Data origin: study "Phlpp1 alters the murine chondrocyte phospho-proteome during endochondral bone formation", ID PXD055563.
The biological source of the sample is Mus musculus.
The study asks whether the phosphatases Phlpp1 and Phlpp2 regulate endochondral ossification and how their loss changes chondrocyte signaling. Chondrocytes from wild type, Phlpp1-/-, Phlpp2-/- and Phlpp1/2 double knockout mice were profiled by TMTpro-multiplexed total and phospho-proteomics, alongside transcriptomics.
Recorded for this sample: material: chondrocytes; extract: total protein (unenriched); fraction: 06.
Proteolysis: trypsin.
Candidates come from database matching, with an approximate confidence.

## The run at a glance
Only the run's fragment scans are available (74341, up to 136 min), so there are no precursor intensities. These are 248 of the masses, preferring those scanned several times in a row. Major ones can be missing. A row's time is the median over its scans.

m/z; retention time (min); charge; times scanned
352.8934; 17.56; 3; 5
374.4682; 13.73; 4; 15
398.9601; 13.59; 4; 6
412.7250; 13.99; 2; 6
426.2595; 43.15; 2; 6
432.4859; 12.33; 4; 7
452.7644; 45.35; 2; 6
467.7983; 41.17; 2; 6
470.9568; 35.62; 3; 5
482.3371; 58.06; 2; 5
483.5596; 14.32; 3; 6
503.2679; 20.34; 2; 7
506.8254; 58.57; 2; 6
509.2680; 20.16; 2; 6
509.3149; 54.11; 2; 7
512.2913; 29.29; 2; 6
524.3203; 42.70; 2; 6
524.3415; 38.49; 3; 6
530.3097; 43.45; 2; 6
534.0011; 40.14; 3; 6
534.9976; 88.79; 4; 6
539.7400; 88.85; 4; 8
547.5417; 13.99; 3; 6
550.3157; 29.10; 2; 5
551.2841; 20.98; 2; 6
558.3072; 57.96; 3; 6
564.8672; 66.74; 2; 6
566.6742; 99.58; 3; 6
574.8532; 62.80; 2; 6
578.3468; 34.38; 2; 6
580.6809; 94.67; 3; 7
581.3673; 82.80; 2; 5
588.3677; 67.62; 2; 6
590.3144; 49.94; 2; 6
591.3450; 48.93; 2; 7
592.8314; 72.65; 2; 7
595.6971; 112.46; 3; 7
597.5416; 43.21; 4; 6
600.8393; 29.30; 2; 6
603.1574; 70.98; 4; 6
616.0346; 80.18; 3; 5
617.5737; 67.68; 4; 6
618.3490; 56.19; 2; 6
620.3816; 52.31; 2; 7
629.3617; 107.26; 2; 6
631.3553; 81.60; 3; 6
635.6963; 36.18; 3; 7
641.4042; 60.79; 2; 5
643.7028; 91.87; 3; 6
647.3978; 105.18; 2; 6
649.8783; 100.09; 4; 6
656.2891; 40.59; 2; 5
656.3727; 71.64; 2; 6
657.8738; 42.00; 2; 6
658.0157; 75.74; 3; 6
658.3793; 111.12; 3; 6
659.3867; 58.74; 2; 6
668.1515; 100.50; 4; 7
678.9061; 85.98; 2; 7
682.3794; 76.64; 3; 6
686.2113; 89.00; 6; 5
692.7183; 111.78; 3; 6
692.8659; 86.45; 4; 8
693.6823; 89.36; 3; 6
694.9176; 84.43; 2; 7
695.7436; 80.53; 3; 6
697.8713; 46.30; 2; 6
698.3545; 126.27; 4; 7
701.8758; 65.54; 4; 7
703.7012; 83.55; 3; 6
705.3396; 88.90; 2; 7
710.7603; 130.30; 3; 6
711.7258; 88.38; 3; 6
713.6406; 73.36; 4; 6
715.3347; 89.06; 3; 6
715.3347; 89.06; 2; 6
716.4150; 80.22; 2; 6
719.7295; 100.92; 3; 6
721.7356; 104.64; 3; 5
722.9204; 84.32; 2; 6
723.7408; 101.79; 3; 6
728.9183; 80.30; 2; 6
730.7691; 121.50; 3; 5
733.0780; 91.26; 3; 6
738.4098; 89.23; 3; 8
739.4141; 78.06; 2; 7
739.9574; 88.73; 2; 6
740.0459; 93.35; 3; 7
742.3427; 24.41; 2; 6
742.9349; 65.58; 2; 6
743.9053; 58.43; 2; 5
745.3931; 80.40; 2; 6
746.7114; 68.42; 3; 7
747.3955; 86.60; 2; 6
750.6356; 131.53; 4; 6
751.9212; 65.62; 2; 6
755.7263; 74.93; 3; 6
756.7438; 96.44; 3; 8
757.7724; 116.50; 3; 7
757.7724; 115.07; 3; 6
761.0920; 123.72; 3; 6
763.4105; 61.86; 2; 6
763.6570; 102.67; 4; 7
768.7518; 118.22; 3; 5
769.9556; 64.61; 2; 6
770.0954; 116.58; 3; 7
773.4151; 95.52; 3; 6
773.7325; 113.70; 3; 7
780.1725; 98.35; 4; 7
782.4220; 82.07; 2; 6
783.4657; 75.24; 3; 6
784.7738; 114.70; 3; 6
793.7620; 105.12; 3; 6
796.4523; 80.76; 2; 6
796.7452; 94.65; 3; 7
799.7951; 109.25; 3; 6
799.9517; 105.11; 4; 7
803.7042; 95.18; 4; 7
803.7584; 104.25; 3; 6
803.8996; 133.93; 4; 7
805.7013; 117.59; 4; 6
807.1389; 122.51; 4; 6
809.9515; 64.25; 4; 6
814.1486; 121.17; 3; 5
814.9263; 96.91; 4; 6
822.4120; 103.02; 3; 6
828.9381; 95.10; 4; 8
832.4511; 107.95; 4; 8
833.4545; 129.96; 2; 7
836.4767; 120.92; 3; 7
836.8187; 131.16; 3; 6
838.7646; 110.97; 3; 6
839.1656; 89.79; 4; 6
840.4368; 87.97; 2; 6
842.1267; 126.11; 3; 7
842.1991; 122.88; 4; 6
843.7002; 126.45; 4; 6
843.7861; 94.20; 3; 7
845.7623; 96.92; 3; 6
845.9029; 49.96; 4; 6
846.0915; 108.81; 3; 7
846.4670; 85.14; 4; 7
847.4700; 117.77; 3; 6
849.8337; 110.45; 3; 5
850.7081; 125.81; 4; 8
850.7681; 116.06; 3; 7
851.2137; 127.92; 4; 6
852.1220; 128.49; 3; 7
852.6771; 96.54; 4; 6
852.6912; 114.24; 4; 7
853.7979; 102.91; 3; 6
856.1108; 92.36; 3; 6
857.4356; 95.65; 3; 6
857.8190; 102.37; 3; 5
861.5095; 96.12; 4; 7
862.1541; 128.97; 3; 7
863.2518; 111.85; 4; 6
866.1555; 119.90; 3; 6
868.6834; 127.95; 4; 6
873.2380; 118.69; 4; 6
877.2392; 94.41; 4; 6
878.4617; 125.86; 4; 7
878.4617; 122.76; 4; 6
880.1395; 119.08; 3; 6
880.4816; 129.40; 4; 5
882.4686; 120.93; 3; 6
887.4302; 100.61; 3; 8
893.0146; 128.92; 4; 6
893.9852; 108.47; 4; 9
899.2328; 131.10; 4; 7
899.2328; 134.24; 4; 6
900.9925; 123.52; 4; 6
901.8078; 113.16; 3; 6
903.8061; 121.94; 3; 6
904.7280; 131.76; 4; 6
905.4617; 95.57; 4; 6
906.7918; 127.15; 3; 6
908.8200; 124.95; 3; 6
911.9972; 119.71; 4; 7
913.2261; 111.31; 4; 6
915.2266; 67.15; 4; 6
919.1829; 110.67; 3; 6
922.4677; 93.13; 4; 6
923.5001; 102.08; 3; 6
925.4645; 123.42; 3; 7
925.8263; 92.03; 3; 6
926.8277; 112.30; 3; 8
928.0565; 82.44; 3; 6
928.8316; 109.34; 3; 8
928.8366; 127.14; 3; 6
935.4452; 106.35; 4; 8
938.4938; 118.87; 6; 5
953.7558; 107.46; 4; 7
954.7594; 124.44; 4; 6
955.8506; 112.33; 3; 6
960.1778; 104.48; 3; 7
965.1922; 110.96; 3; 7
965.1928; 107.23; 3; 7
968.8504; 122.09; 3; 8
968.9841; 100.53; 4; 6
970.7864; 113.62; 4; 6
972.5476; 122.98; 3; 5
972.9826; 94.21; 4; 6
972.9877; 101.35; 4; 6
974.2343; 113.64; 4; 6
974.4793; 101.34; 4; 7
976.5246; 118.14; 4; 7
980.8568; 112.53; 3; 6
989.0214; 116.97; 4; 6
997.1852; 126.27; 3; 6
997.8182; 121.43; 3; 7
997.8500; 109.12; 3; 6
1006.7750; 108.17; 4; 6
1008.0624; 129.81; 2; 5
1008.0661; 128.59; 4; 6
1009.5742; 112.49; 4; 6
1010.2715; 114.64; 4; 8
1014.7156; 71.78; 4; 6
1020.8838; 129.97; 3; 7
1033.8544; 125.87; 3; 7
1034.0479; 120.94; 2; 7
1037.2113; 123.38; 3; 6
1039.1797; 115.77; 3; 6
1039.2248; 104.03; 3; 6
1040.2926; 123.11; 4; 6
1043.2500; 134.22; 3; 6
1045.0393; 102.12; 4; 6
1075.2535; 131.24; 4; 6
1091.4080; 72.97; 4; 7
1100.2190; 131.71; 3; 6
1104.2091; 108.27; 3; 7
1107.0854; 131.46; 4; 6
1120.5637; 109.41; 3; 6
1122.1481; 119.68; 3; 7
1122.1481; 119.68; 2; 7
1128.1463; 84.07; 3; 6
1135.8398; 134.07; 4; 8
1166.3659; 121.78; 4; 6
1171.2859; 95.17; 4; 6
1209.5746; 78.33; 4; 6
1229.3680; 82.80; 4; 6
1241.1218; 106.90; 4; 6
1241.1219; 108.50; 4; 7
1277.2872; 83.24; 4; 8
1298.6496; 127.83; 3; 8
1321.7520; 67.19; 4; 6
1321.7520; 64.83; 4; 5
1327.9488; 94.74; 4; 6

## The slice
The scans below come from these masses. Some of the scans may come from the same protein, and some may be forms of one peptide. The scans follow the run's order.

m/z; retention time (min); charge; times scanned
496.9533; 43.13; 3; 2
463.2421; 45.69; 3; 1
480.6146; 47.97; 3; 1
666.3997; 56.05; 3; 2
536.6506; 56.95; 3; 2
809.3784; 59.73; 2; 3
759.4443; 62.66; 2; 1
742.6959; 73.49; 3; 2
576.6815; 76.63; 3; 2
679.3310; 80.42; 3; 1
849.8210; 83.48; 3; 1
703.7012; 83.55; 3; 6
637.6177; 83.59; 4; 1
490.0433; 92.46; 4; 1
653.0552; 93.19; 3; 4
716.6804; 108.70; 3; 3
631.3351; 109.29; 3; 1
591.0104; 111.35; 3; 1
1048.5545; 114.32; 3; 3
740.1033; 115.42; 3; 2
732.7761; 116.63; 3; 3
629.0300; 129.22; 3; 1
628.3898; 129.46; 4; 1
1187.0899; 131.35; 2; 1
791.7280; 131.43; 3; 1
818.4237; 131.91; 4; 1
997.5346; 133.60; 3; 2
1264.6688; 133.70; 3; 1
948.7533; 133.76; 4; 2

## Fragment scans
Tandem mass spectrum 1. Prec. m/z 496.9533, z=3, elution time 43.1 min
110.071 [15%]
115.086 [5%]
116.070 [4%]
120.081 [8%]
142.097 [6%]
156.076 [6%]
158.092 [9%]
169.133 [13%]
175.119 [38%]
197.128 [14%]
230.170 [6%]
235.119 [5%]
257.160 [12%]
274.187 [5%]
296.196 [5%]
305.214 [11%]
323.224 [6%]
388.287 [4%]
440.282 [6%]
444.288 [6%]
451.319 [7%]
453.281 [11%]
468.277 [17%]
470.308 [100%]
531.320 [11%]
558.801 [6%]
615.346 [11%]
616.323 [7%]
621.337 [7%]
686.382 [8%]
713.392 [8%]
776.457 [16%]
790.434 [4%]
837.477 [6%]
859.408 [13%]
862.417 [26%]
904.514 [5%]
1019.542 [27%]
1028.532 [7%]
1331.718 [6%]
Ranking:
1) (tmtpro)-RSLDQDPVVR: very high
Fragment matches: 175.119 = y1 | 274.187 = y2 | 470.308 = y4 | 713.392 = y6 | 1028.532 = y9 | 776.457 = b4 | 904.514 = b5 | 1019.542 = b6 | 558.801 = b7^2 | 158.092 = y1-17 | 257.160 = y2-17 | 453.281 = y4-17 | 531.320 = b2-17 | 169.133 = int. PV-28 | 197.128 = int. PV | 296.196 = int. PVV | 305.214 = intact tag

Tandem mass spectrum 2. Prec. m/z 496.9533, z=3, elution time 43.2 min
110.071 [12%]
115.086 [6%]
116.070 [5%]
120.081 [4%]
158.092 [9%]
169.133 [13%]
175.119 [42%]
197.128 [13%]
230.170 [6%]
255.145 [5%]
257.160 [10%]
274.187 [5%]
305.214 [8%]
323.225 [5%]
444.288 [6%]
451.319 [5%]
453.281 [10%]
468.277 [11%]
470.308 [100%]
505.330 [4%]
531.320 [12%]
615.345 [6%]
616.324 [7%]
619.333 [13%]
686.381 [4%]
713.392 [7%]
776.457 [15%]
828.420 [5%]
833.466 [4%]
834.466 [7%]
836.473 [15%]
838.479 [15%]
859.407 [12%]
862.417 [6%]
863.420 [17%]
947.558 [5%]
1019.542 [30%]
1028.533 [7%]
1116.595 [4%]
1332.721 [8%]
Same precursor as scan 1 and at about the same time. Shared peaks include scan 1's b4, b6, y1, y2, y4, y6 and y9.
Ranking:
1) (tmtpro)-RSLDQDPVVR: very high
Fragment matches: 175.119 = y1 | 274.187 = y2 | 470.308 = y4 | 713.392 = y6 | 828.420 = y7 | 1028.533 = y9 | 776.457 = b4 | 1019.542 = b6 | 1116.595 = b7 | 158.092 = y1-17 | 257.160 = y2-17 | 453.281 = y4-17 | 531.320 = b2-17 | 169.133 = int. PV-28 | 197.128 = int. PV | 305.214 = intact tag

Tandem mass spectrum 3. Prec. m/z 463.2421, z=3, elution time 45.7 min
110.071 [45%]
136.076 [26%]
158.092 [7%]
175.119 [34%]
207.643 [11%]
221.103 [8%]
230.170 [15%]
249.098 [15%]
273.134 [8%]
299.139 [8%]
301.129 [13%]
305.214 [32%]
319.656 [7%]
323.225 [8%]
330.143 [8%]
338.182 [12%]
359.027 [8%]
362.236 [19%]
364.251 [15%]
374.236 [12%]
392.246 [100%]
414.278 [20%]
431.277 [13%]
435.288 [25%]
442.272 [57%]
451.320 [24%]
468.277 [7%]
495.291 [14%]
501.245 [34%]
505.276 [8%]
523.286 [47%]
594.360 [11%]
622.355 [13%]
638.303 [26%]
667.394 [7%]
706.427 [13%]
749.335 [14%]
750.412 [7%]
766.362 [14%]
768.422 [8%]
Ranking:
1) (tmtpro)-SMVQHYYR: very high
Fragment matches: 175.119 = y1 | 338.182 = y2 | 501.245 = y3 | 638.303 = y4 | 319.656 = y4^2 | 766.362 = y5 | 392.246 = b1 | 523.286 = b2 | 622.355 = b3 | 750.412 = b4 | 158.092 = y1-17 | 749.335 = y5-17 | 505.276 = b2-18 | 364.251 = a1 | 495.291 = a2 | 594.360 = a3 | 273.134 = int. HY-28 | 301.129 = int. HY | 110.071 = immonium H | 136.076 = immonium Y | 305.214 = intact tag

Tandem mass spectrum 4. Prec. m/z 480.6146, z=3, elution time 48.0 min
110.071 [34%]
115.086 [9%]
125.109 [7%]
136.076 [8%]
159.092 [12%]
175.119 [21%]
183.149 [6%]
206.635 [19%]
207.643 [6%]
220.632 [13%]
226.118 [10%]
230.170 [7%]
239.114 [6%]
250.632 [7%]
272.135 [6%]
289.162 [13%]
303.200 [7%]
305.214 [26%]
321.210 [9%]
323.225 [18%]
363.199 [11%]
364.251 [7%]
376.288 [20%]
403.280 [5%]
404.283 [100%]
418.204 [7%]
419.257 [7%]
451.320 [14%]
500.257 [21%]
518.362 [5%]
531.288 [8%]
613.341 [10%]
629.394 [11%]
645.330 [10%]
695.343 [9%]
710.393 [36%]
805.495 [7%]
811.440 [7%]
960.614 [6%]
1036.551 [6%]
Ranking:
1) (tmtpro)-VPQTPLHTSR: very high
Fragment matches: 175.119 = y1 | 363.199 = y3 | 500.257 = y4 | 250.632 = y4^2 | 613.341 = y5 | 710.393 = y6 | 811.440 = y7 | 1036.551 = y9 | 404.283 = b1 | 629.394 = b3 | 376.288 = a1 | 226.118 = int. PQ | 239.114 = int. HT | 110.071 = immonium H | 305.214 = intact tag

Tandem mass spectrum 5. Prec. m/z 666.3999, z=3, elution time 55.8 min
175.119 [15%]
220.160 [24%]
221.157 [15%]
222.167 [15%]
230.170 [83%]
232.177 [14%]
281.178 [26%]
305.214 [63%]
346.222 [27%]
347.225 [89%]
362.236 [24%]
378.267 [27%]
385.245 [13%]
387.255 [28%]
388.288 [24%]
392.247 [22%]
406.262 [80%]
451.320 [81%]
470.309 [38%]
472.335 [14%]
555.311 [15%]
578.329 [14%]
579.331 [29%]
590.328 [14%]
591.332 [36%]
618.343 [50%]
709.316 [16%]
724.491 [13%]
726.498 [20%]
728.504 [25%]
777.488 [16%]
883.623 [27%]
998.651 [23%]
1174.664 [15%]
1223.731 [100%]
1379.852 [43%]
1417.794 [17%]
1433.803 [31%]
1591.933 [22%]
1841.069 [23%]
Ranking:
1) (tmtpro)-TPN(deam)GPNIDK(tmtpro)K(tmtpro): very high
Fragment matches: 451.320 = y1 | 883.623 = y2 | 998.651 = y3 | 1379.852 = y7 | 1591.933 = y9 | 406.262 = b1 | 618.343 = b3 | 378.267 = a1 | 305.214 = intact tag

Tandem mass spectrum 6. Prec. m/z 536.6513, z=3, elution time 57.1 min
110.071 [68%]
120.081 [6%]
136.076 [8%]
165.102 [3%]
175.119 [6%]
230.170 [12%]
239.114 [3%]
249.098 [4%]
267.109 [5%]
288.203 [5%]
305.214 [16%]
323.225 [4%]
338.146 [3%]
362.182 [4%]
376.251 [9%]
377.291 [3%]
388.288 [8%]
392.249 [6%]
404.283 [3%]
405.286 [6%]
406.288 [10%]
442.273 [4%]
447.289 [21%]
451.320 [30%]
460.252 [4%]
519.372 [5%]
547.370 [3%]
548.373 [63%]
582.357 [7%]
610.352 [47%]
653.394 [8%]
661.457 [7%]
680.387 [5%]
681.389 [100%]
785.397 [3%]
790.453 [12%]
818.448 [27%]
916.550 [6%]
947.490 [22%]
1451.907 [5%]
Ranking:
1) (tmtpro)-AAYAHELPK(tmtpro): very high
Fragment matches: 451.320 = y1 | 548.373 = y2 | 661.457 = y3 | 376.251 = b1 | 447.289 = b2 | 610.352 = b3 | 681.389 = b4 | 818.448 = b5 | 947.490 = b6 | 582.357 = a3 | 653.394 = a4 | 790.453 = a5 | 239.114 = int. HE-28 | 249.098 = int. HE-18 | 267.109 = int. HE | 338.146 = int. AHE | 110.071 = immonium H | 136.076 = immonium Y | 305.214 = intact tag

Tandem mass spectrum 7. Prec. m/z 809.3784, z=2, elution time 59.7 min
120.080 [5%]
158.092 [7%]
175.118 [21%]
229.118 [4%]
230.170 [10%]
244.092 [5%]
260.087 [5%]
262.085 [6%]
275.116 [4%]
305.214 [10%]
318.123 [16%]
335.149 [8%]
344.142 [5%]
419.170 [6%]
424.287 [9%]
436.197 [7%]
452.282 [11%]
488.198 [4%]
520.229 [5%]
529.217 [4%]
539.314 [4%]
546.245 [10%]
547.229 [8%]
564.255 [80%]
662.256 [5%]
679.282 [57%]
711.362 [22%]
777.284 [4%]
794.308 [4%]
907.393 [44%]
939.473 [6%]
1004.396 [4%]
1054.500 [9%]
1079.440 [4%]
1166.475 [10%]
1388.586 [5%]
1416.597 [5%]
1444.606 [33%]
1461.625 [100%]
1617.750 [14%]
Ranking:
1) (tmtpro)-FSGDLDDQTC(cam)R: very high
Fragment matches: 175.118 = y1 | 335.149 = y2 | 436.197 = y3 | 564.255 = y4 | 679.282 = y5 | 794.308 = y6 | 907.393 = y7 | 1079.440 = y9 | 1166.475 = y10 | 452.282 = b1 | 539.314 = b2 | 711.362 = b4 | 939.473 = b6 | 1054.500 = b7 | 158.092 = y1-17 | 318.123 = y2-17 | 419.170 = y3-17 | 546.245 = y4-18 | 547.229 = y4-17 | 662.256 = y5-17 | 777.284 = y6-17 | 424.287 = a1 | 1617.750 = precursor | 229.118 = int. DL | 244.092 = int. DQ | 260.087 = int. SGD | 262.085 = int. TC(cam) | 344.142 = int. DLD | 120.080 = immonium F | 305.214 = intact tag

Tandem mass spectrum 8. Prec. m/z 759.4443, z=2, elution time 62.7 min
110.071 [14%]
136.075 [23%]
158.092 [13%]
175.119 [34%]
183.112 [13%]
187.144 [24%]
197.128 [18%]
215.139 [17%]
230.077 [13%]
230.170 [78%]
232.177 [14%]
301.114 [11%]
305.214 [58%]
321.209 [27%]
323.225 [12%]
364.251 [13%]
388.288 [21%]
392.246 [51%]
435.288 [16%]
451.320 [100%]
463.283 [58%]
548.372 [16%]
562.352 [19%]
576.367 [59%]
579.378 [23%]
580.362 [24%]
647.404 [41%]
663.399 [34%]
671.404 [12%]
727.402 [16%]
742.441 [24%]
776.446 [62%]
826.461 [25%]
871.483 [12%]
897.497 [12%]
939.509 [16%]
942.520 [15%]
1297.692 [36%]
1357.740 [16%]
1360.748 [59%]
Ranking:
1) (tmtpro)-SALAEYQK(tmtpro): very high
Fragment matches: 451.320 = y1 | 579.378 = y2 | 742.441 = y3 | 871.483 = y4 | 942.520 = y5 | 392.246 = b1 | 463.283 = b2 | 576.367 = b3 | 647.404 = b4 | 776.446 = b5 | 939.509 = b6 | 562.352 = y2-17 | 364.251 = a1 | 435.288 = a2 | 548.372 = a3 | 136.075 = immonium Y | 305.214 = intact tag

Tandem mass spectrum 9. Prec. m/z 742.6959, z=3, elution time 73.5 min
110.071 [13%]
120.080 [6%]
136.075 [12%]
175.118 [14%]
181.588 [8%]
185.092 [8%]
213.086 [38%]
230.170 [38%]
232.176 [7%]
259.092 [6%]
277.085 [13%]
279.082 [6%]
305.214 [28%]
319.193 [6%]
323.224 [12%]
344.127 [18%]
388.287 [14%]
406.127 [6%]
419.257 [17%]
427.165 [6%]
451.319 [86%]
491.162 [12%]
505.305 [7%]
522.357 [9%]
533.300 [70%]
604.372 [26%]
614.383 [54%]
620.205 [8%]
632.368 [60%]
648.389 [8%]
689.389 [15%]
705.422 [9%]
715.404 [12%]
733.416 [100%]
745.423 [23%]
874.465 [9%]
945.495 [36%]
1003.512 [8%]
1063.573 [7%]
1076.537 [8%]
Ranking:
1) (tmtpro)-NNVTPDMM(ox)EEMYK(tmtpro): high
2) (tmtpro)-NNVTPDM(ox)MEEMYK(tmtpro): very low
Fragment matches (best match): 451.319 = y1 | 614.383 = y2 | 745.423 = y3 | 874.465 = y4 | 1003.512 = y5 | 419.257 = b1 | 533.300 = b2 | 632.368 = b3 | 733.416 = b4 | 945.495 = b6 | 1076.537 = b7 | 715.404 = b4-18 | 505.305 = a2 | 604.372 = a3 | 705.422 = a4 | 185.092 = int. PD-28 | 213.086 = int. PD | 259.092 = int. EE | 277.085 = int. M(ox)E | 279.082 = int. MM(ox) | 344.127 = int. PDM | 406.127 = int. M(ox)EE | 491.162 = int. PDMM(ox) | 620.205 = int. PDMM(ox)E | 136.075 = immonium Y | 305.214 = intact tag

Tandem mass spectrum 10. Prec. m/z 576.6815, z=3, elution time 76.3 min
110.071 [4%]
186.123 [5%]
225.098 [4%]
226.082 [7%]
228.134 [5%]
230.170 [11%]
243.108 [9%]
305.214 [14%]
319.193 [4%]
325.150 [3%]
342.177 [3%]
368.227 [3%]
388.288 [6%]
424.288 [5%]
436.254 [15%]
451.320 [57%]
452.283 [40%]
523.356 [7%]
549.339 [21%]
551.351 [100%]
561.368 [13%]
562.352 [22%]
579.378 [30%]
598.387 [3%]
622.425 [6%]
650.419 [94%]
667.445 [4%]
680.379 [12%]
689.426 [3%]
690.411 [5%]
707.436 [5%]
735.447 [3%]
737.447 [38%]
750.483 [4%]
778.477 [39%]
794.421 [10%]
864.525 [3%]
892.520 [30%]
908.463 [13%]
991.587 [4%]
Ranking:
1) (tmtpro)-FVVQNVSAQK(tmtpro): very high
Fragment matches: 451.320 = y1 | 579.378 = y2 | 737.447 = y4 | 452.283 = b1 | 551.351 = b2 | 650.419 = b3 | 778.477 = b4 | 892.520 = b5 | 991.587 = b6 | 561.368 = y2-18 | 562.352 = y2-17 | 424.288 = a1 | 523.356 = a2 | 622.425 = a3 | 750.483 = a4 | 864.525 = a5 | 228.134 = int. VQ | 243.108 = int. QN | 342.177 = int. VQN | 305.214 = intact tag
Probably mixed in: (tmtpro)-MIMNNIQQK(tmtpro) [z=3] - 549.339 = b2 | 680.379 = b3 | 707.436 = y3 | 794.421 = b4 | 908.463 = b5

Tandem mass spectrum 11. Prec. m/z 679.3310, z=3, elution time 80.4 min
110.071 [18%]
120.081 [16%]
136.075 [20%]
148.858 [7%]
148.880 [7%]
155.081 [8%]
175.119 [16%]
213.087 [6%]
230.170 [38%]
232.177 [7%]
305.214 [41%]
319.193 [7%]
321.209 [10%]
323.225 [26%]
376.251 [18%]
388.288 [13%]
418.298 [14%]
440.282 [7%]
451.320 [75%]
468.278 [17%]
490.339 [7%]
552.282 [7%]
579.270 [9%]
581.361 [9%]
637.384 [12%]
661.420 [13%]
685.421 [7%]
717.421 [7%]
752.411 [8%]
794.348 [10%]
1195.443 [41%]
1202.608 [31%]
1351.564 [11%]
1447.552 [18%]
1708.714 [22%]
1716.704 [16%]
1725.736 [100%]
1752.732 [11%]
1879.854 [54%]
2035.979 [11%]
Ranking:
1) (tmtpro)-YLMEEDEDAYK(tmtpro) plus a sodium ion in place of a proton (+21.982 Da), site not determined: low
Fragment matches: 451.320 = y1 | 685.421 = y3 | 468.278 = b1 | 581.361 = b2 | 1351.564 = b8 | 440.282 = a1 | 2035.979 = precursor | 136.075 = immonium Y | 305.214 = intact tag

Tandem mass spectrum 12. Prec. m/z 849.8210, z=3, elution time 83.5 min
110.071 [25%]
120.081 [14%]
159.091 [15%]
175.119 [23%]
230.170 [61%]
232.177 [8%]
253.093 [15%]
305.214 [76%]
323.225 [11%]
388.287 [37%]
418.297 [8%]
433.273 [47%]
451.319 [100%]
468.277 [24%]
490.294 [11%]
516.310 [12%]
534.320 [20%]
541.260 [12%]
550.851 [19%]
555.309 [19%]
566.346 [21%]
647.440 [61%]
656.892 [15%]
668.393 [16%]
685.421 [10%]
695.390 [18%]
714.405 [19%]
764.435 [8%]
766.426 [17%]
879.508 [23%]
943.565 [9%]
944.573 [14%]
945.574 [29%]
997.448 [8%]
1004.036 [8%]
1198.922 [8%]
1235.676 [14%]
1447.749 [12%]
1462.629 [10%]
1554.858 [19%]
Ranking:
1) (tmtpro)-YSLK(tmtpro)PN(deam)DQILAEDK(tmtpro): very high
Fragment matches: 451.319 = y1 | 566.346 = y2 | 695.390 = y3 | 766.426 = y4 | 879.508 = y5 | 1235.676 = y8 | 1447.749 = y10 | 468.277 = b1 | 555.309 = b2 | 668.393 = b3 | 550.851 = b4^2 | 656.892 = b6^2 | 714.405 = b7^2 | 305.214 = intact tag

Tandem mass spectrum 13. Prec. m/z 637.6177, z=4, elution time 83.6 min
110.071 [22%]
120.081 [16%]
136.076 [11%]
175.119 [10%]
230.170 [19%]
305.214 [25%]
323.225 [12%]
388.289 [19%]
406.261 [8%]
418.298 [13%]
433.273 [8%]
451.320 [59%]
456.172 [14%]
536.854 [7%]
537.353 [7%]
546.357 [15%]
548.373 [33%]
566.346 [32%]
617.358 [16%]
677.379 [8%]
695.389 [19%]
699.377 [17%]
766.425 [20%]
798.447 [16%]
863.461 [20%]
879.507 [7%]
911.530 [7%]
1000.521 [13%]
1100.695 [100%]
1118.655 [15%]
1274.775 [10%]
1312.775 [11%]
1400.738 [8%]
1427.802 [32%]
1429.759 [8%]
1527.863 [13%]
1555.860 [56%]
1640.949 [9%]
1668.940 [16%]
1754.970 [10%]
Same neutral mass as scan 12, at another charge and at about the same time. Recurring here: scan 12's y1, y2, y3, y4 and y5.
Ranking:
1) (tmtpro)-YSLK(tmtpro)PN(deam)DQILAEDK(tmtpro): high
Fragment matches: 451.320 = y1 | 566.346 = y2 | 695.389 = y3 | 766.425 = y4 | 879.507 = y5 | 1100.695 = b4 | 1312.775 = b6 | 1427.802 = b7 | 1555.860 = b8 | 1668.940 = b9 | 677.379 = y3-18 | 1429.759 = y10-18 | 1527.863 = a8 | 1640.949 = a9 | 456.172 = int. PN(deam)DQ | 136.076 = immonium Y | 305.214 = intact tag

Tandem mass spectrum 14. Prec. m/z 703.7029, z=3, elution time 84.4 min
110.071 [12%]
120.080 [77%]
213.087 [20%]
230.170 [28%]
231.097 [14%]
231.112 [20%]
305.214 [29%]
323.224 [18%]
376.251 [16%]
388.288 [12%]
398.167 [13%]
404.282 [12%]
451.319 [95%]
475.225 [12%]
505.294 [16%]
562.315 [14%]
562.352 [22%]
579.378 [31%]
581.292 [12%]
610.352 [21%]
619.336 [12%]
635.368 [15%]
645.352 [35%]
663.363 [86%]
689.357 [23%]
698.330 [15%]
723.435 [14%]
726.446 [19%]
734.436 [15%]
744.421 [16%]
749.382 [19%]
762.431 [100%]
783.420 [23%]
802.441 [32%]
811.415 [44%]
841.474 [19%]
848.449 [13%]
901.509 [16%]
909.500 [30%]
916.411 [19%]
Ranking:
1) (tmtpro)-AEGTVFTEEDFQK(tmtpro): very high
Fragment matches: 451.319 = y1 | 579.378 = y2 | 726.446 = y3 | 841.474 = y4 | 376.251 = b1 | 505.294 = b2 | 562.315 = b3 | 663.363 = b4 | 762.431 = b5 | 909.500 = b6 | 562.352 = y2-17 | 645.352 = b4-18 | 744.421 = b5-18 | 635.368 = a4 | 734.436 = a5 | 213.087 = int. TE-18 | 231.097 = int. TE | 120.080 = immonium F | 305.214 = intact tag

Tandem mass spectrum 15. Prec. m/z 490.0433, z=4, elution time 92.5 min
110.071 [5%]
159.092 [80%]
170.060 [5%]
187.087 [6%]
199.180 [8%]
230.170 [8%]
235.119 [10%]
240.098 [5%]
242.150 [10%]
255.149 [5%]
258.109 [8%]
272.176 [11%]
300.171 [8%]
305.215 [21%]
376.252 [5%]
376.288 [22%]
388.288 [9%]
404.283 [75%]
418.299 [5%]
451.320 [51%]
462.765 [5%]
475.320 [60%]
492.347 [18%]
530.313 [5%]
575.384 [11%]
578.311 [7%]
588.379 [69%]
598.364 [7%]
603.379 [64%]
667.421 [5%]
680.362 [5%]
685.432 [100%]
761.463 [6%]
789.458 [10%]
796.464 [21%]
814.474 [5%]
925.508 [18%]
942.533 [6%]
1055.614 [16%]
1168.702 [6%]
Ranking:
1) (tmtpro)-VAQWLIQEPHK(tmtpro): very high
Fragment matches: 451.320 = y1 | 588.379 = y2 | 685.432 = y3 | 814.474 = y4 | 942.533 = y5 | 1055.614 = y6 | 1168.702 = y7 | 404.283 = b1 | 475.320 = b2 | 603.379 = b3 | 789.458 = b4 | 667.421 = y3-18 | 796.464 = y4-18 | 925.508 = y5-17 | 462.765 = y5-18^2 | 376.288 = a1 | 575.384 = a3 | 761.463 = a4 | 235.119 = int. PH | 240.098 = int. QE-18 | 242.150 = int. IQ | 258.109 = int. QE | 272.176 = int. WL-28 | 300.171 = int. WL | 110.071 = immonium H | 159.092 = immonium W | 305.215 = intact tag

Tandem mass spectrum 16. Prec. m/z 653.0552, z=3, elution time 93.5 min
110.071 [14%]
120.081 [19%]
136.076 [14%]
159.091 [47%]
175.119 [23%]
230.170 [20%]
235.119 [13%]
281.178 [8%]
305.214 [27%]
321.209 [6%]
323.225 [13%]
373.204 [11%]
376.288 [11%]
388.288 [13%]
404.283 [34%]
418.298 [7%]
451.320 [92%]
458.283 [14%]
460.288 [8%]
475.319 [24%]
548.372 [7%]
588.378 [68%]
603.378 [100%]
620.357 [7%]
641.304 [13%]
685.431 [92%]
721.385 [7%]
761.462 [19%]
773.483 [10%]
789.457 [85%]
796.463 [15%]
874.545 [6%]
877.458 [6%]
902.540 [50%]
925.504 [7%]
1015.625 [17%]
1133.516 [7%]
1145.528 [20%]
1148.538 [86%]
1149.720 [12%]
The same neutral mass as scan 15, in a different charge state. Shared peaks include that scan's b1, b2, b3, b4, y1, y2 and y3.
Ranking:
1) (tmtpro)-VAQWLIQEPHK(tmtpro): very high
Fragment matches: 451.320 = y1 | 588.378 = y2 | 685.431 = y3 | 404.283 = b1 | 475.319 = b2 | 603.378 = b3 | 789.457 = b4 | 902.540 = b5 | 1015.625 = b6 | 796.463 = y4-18 | 925.504 = y5-17 | 376.288 = a1 | 761.462 = a4 | 874.545 = a5 | 235.119 = int. PH | 110.071 = immonium H | 159.091 = immonium W | 305.214 = intact tag

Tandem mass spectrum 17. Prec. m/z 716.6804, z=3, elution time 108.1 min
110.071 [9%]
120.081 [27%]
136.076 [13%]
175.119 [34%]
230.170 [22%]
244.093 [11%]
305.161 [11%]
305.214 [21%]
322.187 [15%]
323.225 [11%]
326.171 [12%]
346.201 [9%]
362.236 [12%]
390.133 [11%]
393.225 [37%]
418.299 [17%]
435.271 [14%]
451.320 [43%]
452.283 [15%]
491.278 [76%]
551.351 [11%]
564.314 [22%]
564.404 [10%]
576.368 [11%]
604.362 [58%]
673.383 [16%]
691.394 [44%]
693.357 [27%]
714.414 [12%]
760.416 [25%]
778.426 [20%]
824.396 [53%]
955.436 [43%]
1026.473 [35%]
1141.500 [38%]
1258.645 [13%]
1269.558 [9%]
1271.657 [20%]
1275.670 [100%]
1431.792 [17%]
Ranking:
1) (tmtpro)-GEISSTQDAMMEEIFR: very high
Fragment matches: 175.119 = y1 | 322.187 = y2 | 435.271 = y3 | 564.314 = y4 | 693.357 = y5 | 824.396 = y6 | 955.436 = y7 | 1026.473 = y8 | 1141.500 = y9 | 1269.558 = y10 | 362.236 = b1 | 491.278 = b2 | 604.362 = b3 | 691.394 = b4 | 778.426 = b5 | 305.161 = y2-17 | 673.383 = b4-18 | 760.416 = b5-18 | 576.368 = a3 | 244.093 = int. QD | 390.133 = int. MEE | 120.081 = immonium F | 305.214 = intact tag

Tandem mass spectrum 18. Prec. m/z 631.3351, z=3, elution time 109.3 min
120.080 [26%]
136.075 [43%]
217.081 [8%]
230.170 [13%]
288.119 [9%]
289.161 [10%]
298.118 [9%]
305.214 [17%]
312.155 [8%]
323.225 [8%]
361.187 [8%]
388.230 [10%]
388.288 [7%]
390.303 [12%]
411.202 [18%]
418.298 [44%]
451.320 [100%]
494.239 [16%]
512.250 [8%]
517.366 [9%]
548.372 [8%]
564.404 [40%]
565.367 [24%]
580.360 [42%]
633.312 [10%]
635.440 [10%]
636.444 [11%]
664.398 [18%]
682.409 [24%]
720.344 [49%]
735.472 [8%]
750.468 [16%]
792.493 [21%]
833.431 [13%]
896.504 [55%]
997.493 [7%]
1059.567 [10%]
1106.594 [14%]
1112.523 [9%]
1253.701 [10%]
Ranking:
1) (tmtpro)-LYTVDYLSNMVGGR: very high
Fragment matches: 289.161 = y3 | 388.230 = y4 | 633.312 = y6 | 720.344 = y7 | 833.431 = y8 | 418.298 = b1 | 682.409 = b3 | 896.504 = b5 | 1059.567 = b6 | 664.398 = b3-18 | 390.303 = a1 | 136.075 = immonium Y | 305.214 = intact tag

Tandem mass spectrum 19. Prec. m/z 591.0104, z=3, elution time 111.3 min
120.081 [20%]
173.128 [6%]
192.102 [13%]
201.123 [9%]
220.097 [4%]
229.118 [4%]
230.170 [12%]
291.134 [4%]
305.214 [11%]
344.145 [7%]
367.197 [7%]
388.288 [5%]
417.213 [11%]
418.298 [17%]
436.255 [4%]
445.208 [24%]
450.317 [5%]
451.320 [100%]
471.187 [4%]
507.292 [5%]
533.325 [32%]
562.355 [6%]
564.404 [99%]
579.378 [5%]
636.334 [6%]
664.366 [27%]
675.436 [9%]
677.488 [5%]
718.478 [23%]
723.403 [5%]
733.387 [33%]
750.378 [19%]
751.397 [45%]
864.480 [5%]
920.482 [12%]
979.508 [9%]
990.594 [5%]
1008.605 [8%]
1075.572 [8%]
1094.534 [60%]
Ranking:
1) (tmtpro)-IDMSLDDIIK(tmtpro): very high
Fragment matches: 451.320 = y1 | 564.404 = y2 | 677.488 = y3 | 418.298 = b1 | 533.325 = b2 | 664.366 = b3 | 751.397 = b4 | 864.480 = b5 | 979.508 = b6 | 1094.534 = b7 | 733.387 = b4-18 | 723.403 = a4 | 173.128 = int. SL-28 | 201.123 = int. SL | 229.118 = int. LD | 344.145 = int. LDD | 305.214 = intact tag

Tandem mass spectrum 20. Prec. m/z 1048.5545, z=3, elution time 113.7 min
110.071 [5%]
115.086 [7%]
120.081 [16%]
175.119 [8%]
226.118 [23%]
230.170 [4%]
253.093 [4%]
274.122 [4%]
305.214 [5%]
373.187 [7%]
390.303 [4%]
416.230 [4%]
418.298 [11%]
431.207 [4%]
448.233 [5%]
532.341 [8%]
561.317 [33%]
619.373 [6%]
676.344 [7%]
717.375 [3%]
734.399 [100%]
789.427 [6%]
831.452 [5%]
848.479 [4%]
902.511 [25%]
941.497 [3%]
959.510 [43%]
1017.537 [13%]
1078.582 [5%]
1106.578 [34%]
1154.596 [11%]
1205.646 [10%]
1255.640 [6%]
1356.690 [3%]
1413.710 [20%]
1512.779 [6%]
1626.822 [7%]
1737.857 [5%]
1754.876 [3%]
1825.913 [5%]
Ranking:
1) (tmtpro)-LNSDPQFVLAQNVGTTHDLLDIC(cam)LR: very high
Fragment matches: 175.119 = y1 | 448.233 = y3 | 561.317 = y4 | 676.344 = y5 | 789.427 = y6 | 902.511 = y7 | 1017.537 = y8 | 1154.596 = y9 | 1255.640 = y10 | 1356.690 = y11 | 1413.710 = y12 | 1512.779 = y13 | 1626.822 = y14 | 1754.876 = y15 | 1825.913 = y16 | 418.298 = b1 | 532.341 = b2 | 619.373 = b3 | 734.399 = b4 | 831.452 = b5 | 959.510 = b6 | 1106.578 = b7 | 1205.646 = b8 | 431.207 = y3-17 | 1737.857 = y15-17 | 717.375 = b4-17 | 941.497 = b6-18 | 390.303 = a1 | 1078.582 = a7 | 226.118 = int. PQ | 253.093 = int. HD | 274.122 = int. IC(cam) | 373.187 = int. PQF | 110.071 = immonium H | 120.081 = immonium F | 305.214 = intact tag

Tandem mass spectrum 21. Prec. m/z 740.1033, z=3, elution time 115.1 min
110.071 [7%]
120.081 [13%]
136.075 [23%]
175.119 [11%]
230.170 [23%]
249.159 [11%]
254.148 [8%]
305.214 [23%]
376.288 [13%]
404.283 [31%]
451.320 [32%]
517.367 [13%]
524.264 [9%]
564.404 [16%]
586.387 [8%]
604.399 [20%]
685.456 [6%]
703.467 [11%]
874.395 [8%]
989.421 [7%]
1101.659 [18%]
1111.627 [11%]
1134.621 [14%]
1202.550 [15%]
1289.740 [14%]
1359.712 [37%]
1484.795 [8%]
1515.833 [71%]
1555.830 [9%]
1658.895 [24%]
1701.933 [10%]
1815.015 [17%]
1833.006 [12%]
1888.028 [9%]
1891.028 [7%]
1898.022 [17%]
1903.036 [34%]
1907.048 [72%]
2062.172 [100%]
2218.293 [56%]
Ranking: unassigned

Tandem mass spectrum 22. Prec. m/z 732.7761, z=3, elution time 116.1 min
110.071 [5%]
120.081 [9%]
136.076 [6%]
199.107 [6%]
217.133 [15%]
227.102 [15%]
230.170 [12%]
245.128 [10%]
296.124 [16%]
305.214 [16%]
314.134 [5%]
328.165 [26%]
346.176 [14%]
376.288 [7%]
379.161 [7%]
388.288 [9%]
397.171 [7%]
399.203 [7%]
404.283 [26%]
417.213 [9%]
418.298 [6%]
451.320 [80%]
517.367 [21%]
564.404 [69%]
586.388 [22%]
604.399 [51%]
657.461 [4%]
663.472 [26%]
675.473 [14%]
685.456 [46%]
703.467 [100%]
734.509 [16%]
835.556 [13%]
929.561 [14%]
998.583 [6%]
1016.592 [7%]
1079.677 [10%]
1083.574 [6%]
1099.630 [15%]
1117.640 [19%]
Ranking:
1) (tmtpro)-VLSVPESTPFTAVLK(tmtpro): very high
Fragment matches: 451.320 = y1 | 564.404 = y2 | 663.472 = y3 | 734.509 = y4 | 835.556 = y5 | 1079.677 = y7 | 404.283 = b1 | 517.367 = b2 | 604.399 = b3 | 703.467 = b4 | 929.561 = b6 | 1016.592 = b7 | 1117.640 = b8 | 586.388 = b3-18 | 685.456 = b4-18 | 998.583 = b7-18 | 1099.630 = b8-18 | 376.288 = a1 | 675.473 = a4 | 199.107 = int. TP | 217.133 = int. PF-28 | 227.102 = int. PE | 245.128 = int. PF | 296.124 = int. PES-18 | 314.134 = int. PES | 328.165 = int. TPF-18 | 346.176 = int. TPF | 417.213 = int. PFTA | 120.081 = immonium F | 305.214 = intact tag

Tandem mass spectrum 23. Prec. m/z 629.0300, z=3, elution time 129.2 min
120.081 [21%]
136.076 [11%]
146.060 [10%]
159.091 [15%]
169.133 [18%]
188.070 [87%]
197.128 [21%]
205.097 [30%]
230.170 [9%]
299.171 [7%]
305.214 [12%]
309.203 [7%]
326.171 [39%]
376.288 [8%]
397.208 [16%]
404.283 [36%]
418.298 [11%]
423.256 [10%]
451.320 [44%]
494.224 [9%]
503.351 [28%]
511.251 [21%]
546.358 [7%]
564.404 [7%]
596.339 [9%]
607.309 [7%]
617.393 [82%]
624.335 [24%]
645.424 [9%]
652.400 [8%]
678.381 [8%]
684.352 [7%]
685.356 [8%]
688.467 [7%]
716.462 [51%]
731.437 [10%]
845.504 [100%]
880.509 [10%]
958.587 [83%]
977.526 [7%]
Ranking:
1) (tmtpro)-VVNVELPVEANLVW: very high
Fragment matches: 205.097 = y1 | 404.283 = b1 | 503.351 = b2 | 617.393 = b3 | 716.462 = b4 | 845.504 = b5 | 958.587 = b6 | 376.288 = a1 | 688.467 = a4 | 169.133 = int. PV-28 | 197.128 = int. PV | 299.171 = int. ANL | 326.171 = int. PVE | 397.208 = int. PVEA | 511.251 = int. PVEAN | 624.335 = int. PVEANL | 159.091 = immonium W | 305.214 = intact tag

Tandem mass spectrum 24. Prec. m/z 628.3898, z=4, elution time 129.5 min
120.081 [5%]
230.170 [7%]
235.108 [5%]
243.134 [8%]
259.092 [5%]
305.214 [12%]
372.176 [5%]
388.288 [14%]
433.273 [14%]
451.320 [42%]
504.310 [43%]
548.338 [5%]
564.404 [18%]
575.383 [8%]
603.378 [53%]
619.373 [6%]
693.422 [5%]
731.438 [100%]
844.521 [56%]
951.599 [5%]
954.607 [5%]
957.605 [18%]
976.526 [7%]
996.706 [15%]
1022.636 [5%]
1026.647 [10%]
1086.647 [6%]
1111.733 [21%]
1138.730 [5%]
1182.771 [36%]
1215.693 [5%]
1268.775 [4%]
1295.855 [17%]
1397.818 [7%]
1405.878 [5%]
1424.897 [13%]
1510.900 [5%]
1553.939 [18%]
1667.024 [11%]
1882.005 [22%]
Ranking:
1) (tmtpro)-QAVQILEELADK(tmtpro)LK(tmtpro): very high
Fragment matches: 451.320 = y1 | 564.404 = y2 | 996.706 = y3 | 1111.733 = y4 | 1182.771 = y5 | 1295.855 = y6 | 1424.897 = y7 | 1553.939 = y8 | 1667.024 = y9 | 433.273 = b1 | 504.310 = b2 | 603.378 = b3 | 731.438 = b4 | 844.521 = b5 | 957.605 = b6 | 1086.647 = b7 | 1215.693 = b8 | 575.383 = a3 | 243.134 = int. LE | 259.092 = int. EE | 372.176 = int. LEE | 548.338 = int. DK(tmtpro) | 619.373 = int. ADK(tmtpro) | 305.214 = intact tag

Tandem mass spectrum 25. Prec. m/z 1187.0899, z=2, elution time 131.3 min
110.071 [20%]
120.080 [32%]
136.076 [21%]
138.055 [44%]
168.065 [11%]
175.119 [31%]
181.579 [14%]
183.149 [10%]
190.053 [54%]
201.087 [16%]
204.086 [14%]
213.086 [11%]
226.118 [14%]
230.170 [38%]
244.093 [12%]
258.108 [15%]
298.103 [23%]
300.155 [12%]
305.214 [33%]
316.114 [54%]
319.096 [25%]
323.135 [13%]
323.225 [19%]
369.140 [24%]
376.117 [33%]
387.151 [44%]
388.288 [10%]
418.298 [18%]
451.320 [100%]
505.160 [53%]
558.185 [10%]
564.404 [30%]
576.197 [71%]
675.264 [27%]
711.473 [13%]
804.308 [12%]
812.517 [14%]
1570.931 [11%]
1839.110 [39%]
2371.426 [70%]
Ranking:
1) (ac)-M(ox)EGEAVEAIVEESETFIK(tmtpro): very high
Fragment matches: 451.320 = y1 | 564.404 = y2 | 711.473 = y3 | 812.517 = y4 | 190.053 = b1 | 319.096 = b2 | 376.117 = b3 | 505.160 = b4 | 576.197 = b5 | 675.264 = b6 | 804.308 = b7 | 558.185 = b5-18 | 201.087 = int. EA | 258.108 = int. GEA | 298.103 = int. EGE-18 | 300.155 = int. EAV | 316.114 = int. EGE | 387.151 = int. EGEA | 120.080 = immonium F | 305.214 = intact tag

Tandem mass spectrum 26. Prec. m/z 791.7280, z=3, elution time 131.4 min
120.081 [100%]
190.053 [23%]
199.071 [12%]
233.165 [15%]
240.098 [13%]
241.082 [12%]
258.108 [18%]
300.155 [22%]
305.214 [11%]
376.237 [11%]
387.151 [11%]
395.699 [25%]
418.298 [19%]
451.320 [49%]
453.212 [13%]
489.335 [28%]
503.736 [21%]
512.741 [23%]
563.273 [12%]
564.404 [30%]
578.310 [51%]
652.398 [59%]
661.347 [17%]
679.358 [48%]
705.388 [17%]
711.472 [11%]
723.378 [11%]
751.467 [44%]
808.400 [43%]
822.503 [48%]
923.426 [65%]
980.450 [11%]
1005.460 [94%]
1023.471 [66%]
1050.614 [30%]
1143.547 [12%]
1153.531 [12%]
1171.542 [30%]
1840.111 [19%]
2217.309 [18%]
Same neutral mass as scan 25, in a different charge state and at about the same time. The peaks in common include that scan's b1, y1, y2 and y3.
Ranking:
1) (ac)-M(ox)EGEAVEAIVEESETFIK(tmtpro): low
Fragment matches: 451.320 = y1 | 564.404 = y2 | 711.472 = y3 | 190.053 = b1 | 120.081 = immonium F | 305.214 = intact tag

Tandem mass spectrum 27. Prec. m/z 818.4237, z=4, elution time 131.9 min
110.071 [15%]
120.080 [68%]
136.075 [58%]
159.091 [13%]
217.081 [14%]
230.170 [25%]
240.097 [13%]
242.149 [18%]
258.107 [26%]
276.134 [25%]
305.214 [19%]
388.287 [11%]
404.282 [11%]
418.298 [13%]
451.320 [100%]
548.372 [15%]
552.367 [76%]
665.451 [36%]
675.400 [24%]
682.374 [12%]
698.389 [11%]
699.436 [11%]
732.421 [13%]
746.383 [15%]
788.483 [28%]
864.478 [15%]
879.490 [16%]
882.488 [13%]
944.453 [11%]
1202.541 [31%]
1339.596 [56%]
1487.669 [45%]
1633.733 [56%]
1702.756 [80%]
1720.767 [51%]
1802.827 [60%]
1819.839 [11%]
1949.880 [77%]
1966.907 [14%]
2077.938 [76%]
Ranking:
1) (tmtpro)-VMYMDEEHFFSVEQITAMLLTK(tmtpro): very high
Fragment matches: 451.320 = y1 | 552.367 = y2 | 665.451 = y3 | 404.282 = b1 | 698.389 = b3 | 944.453 = b5 | 1202.541 = b7 | 1339.596 = b8 | 1633.733 = b10 | 1720.767 = b11 | 1819.839 = b12 | 1702.756 = b11-18 | 240.097 = int. EQ-18 | 242.149 = int. QI | 258.107 = int. EQ | 110.071 = immonium H | 120.080 = immonium F | 136.075 = immonium Y | 305.214 = intact tag

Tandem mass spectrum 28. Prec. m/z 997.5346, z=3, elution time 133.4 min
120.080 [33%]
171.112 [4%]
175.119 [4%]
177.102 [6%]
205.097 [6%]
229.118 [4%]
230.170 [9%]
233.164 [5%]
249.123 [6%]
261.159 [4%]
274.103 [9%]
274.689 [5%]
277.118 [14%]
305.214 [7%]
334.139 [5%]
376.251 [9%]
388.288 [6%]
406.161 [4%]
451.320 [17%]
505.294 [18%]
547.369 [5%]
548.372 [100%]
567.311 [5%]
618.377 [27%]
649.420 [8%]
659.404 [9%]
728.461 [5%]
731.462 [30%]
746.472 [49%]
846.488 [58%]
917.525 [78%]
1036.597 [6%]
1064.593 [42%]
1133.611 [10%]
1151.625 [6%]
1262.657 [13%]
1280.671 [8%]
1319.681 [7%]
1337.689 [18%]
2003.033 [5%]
Ranking:
1) (tmtpro)-AELLDAFSEGFELFEELPTPK(tmtpro): very high
Fragment matches: 451.320 = y1 | 548.372 = y2 | 274.689 = y2^2 | 649.420 = y3 | 746.472 = y4 | 376.251 = b1 | 505.294 = b2 | 618.377 = b3 | 731.462 = b4 | 846.488 = b5 | 917.525 = b6 | 1064.593 = b7 | 1151.625 = b8 | 1280.671 = b9 | 1337.689 = b10 | 728.461 = y4-18 | 1133.611 = b8-18 | 1262.657 = b9-18 | 1319.681 = b10-18 | 1036.597 = a7 | 177.102 = int. GF-28 | 205.097 = int. GF | 229.118 = int. LD | 233.164 = int. LF-28 | 249.123 = int. FE-28 | 261.159 = int. LF | 274.103 = int. SEG | 277.118 = int. FE | 334.139 = int. DAF | 406.161 = int. FEE | 120.080 = immonium F | 305.214 = intact tag

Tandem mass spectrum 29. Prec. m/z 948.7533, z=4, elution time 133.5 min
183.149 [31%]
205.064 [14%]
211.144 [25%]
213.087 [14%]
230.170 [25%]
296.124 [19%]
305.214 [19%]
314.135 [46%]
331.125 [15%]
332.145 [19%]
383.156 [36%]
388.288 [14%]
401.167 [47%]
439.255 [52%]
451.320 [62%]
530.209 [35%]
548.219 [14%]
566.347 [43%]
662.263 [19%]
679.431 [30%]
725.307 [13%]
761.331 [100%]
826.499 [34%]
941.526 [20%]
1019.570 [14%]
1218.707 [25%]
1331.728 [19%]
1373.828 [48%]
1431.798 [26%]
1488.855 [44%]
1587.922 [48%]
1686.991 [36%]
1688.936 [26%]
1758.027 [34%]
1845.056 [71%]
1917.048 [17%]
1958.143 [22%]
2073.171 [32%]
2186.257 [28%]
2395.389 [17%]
Ranking:
1) (ac)-TSTSENVLFGM(ox)GNPLLDISAVVDK(tmtpro)DFLDK(tmtpro): very high
Fragment matches: 451.320 = y1 | 566.347 = y2 | 679.431 = y3 | 826.499 = y4 | 941.526 = y5 | 1373.828 = y6 | 1488.855 = y7 | 1587.922 = y8 | 1686.991 = y9 | 1758.027 = y10 | 1845.056 = y11 | 1958.143 = y12 | 2073.171 = y13 | 2186.257 = y14 | 332.145 = b3 | 548.219 = b5 | 662.263 = b6 | 761.331 = b7 | 213.087 = b2-18 | 314.135 = b3-18 | 401.167 = b4-18 | 530.209 = b5-18 | 183.149 = int. PL-28 | 205.064 = int. GM(ox) | 211.144 = int. PL | 331.125 = int. SEN | 439.255 = int. PLLD | 305.214 = intact tag

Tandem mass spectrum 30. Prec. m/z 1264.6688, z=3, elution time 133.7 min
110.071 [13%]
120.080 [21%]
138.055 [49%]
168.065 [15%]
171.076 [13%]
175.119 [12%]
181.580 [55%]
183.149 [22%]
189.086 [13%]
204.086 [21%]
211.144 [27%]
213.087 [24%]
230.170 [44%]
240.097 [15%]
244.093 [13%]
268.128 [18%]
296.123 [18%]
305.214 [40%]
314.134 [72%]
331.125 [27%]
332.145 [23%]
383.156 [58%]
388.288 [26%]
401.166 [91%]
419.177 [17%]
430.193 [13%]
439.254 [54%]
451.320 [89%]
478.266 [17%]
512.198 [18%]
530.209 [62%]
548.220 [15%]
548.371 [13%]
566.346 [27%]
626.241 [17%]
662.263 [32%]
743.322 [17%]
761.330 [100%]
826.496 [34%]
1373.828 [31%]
The same neutral mass as scan 29, at another charge and at about the same time. Shared peaks include that scan's b3, b5, b6, b7, y1, y2, y4 and y6.
Ranking:
1) (ac)-TSTSENVLFGM(ox)GNPLLDISAVVDK(tmtpro)DFLDK(tmtpro): high
Fragment matches: 451.320 = y1 | 566.346 = y2 | 826.496 = y4 | 1373.828 = y6 | 332.145 = b3 | 419.177 = b4 | 548.220 = b5 | 662.263 = b6 | 761.330 = b7 | 213.087 = b2-18 | 314.134 = b3-18 | 401.166 = b4-18 | 530.209 = b5-18 | 743.322 = b7-18 | 171.076 = int. ST-18 | 183.149 = int. PL-28 | 189.086 = int. ST | 211.144 = int. PL | 244.093 = int. EN | 331.125 = int. SEN | 430.193 = int. SENV | 439.254 = int. PLLD | 120.080 = immonium F | 305.214 = intact tag

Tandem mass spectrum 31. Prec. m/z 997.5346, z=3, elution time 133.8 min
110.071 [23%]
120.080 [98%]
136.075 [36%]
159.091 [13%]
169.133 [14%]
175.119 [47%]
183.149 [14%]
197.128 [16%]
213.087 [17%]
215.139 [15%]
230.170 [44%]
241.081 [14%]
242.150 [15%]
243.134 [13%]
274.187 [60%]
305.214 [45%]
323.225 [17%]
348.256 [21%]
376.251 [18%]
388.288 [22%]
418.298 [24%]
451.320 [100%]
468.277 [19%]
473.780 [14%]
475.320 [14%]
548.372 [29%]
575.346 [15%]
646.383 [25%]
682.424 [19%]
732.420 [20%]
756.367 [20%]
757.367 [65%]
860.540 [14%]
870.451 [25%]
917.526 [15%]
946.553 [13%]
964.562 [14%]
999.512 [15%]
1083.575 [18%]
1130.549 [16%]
The same precursor as scan 28 and at about the same time. Recurring here: that scan's b1, b6, y1 and y2.
Ranking:
1) (tmtpro)-AELLDAFSEGFELFEELPTPK(tmtpro): moderate
2) (tmtpro)-FSSVSVARSAAGSGGLGRISSAGASFGSR: very low
Fragment matches (best match): 451.320 = y1 | 548.372 = y2 | 376.251 = b1 | 917.526 = b6 | 348.256 = a1 | 120.080 = immonium F | 305.214 = intact tag

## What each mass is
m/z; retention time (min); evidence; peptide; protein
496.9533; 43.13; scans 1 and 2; (tmtpro)-RSLDQDPVVR; Hsph1
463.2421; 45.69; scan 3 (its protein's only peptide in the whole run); (tmtpro)-SMVQHYYR; Rab33b (rests on one peptide)
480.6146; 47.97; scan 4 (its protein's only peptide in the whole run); (tmtpro)-VPQTPLHTSR; Mapkapk2 (rests on one peptide)
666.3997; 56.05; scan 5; (tmtpro)-TPN(deam)GPNIDK(tmtpro)K(tmtpro); Hsph1
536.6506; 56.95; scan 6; (tmtpro)-AAYAHELPK(tmtpro); Rpl5
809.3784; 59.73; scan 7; (tmtpro)-FSGDLDDQTC(cam)R; Ssb
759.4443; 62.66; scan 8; (tmtpro)-SALAEYQK(tmtpro); Rps19bp1
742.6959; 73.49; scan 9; (tmtpro)-NNVTPDMM(ox)EEMYK(tmtpro) (site uncertain); Rpl5
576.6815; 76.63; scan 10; (tmtpro)-FVVQNVSAQK(tmtpro); Hsph1
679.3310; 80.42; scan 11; (tmtpro)-YLMEEDEDAYK(tmtpro) plus a sodium ion in place of a proton (+21.982 Da), site not determined (only a guess); Rpl5, if the peptide is right
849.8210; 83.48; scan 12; (tmtpro)-YSLK(tmtpro)PN(deam)DQILAEDK(tmtpro); Adk
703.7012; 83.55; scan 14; (tmtpro)-AEGTVFTEEDFQK(tmtpro); Rps19bp1
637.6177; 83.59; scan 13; (tmtpro)-YSLK(tmtpro)PN(deam)DQILAEDK(tmtpro); Adk
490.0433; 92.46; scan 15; (tmtpro)-VAQWLIQEPHK(tmtpro); Adk
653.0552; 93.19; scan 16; (tmtpro)-VAQWLIQEPHK(tmtpro); Adk
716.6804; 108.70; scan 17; (tmtpro)-GEISSTQDAMMEEIFR; Blmh
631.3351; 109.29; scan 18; (tmtpro)-LYTVDYLSNMVGGR; Blmh
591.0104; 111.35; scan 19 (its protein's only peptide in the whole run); (tmtpro)-IDMSLDDIIK(tmtpro); Fyttd1 (rests on one peptide)
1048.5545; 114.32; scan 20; (tmtpro)-LNSDPQFVLAQNVGTTHDLLDIC(cam)LR; Blmh
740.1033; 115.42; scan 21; unknown; -
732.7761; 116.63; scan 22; (tmtpro)-VLSVPESTPFTAVLK(tmtpro); Ufm1
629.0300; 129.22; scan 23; (tmtpro)-VVNVELPVEANLVW; Hsph1
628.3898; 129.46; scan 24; (tmtpro)-QAVQILEELADK(tmtpro)LK(tmtpro); Sh3gl1
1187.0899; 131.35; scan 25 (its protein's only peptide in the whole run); (ac)-M(ox)EGEAVEAIVEESETFIK(tmtpro); Ctcf (rests on one peptide)
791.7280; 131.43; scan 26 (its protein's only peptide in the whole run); (ac)-M(ox)EGEAVEAIVEESETFIK(tmtpro) (uncertain); Ctcf, if the peptide is right (rests on one peptide)
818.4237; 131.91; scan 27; (tmtpro)-VMYMDEEHFFSVEQITAMLLTK(tmtpro); Hsph1
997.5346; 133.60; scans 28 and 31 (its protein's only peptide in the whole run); (tmtpro)-AELLDAFSEGFELFEELPTPK(tmtpro); Eef1akmt2 (rests on one peptide)
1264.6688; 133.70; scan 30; (ac)-TSTSENVLFGM(ox)GNPLLDISAVVDK(tmtpro)DFLDK(tmtpro); a variant or close relative of Adk
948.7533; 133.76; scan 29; (ac)-TSTSENVLFGM(ox)GNPLLDISAVVDK(tmtpro)DFLDK(tmtpro); a variant or close relative of Adk

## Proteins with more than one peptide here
- Scans 1, 2, 5, 10, 23 and 27: 5 peptides of Heat shock protein 105 kDa (Hsph1, Q61699). These scans cover residues 103-124, 462-471, 592-605, 773-782 and 816-825 of its 858 residues.
- Scans 6 and 9: 2 peptides of Large ribosomal subunit protein uL18 (Rpl5, P47962). These scans cover residues 77-85 and 229-241 of its 297 residues. Scan 11 may belong here too.
- Scans 8 and 14: 2 peptides of Active regulator of SIRT1 (Rps19bp1, Q8C6B9). These scans cover residues 60-67 and 123-135 of its 143 residues.
- Scans 12, 13, 15, 16, 29 and 30: 3 peptides of Adenosine kinase (Adk, P55264) or of its close relatives.
- Scans 17, 18 and 20: 3 peptides of Bleomycin hydrolase (Blmh, Q8R016). These scans cover residues 18-42, 203-218 and 283-296 of its 455 residues.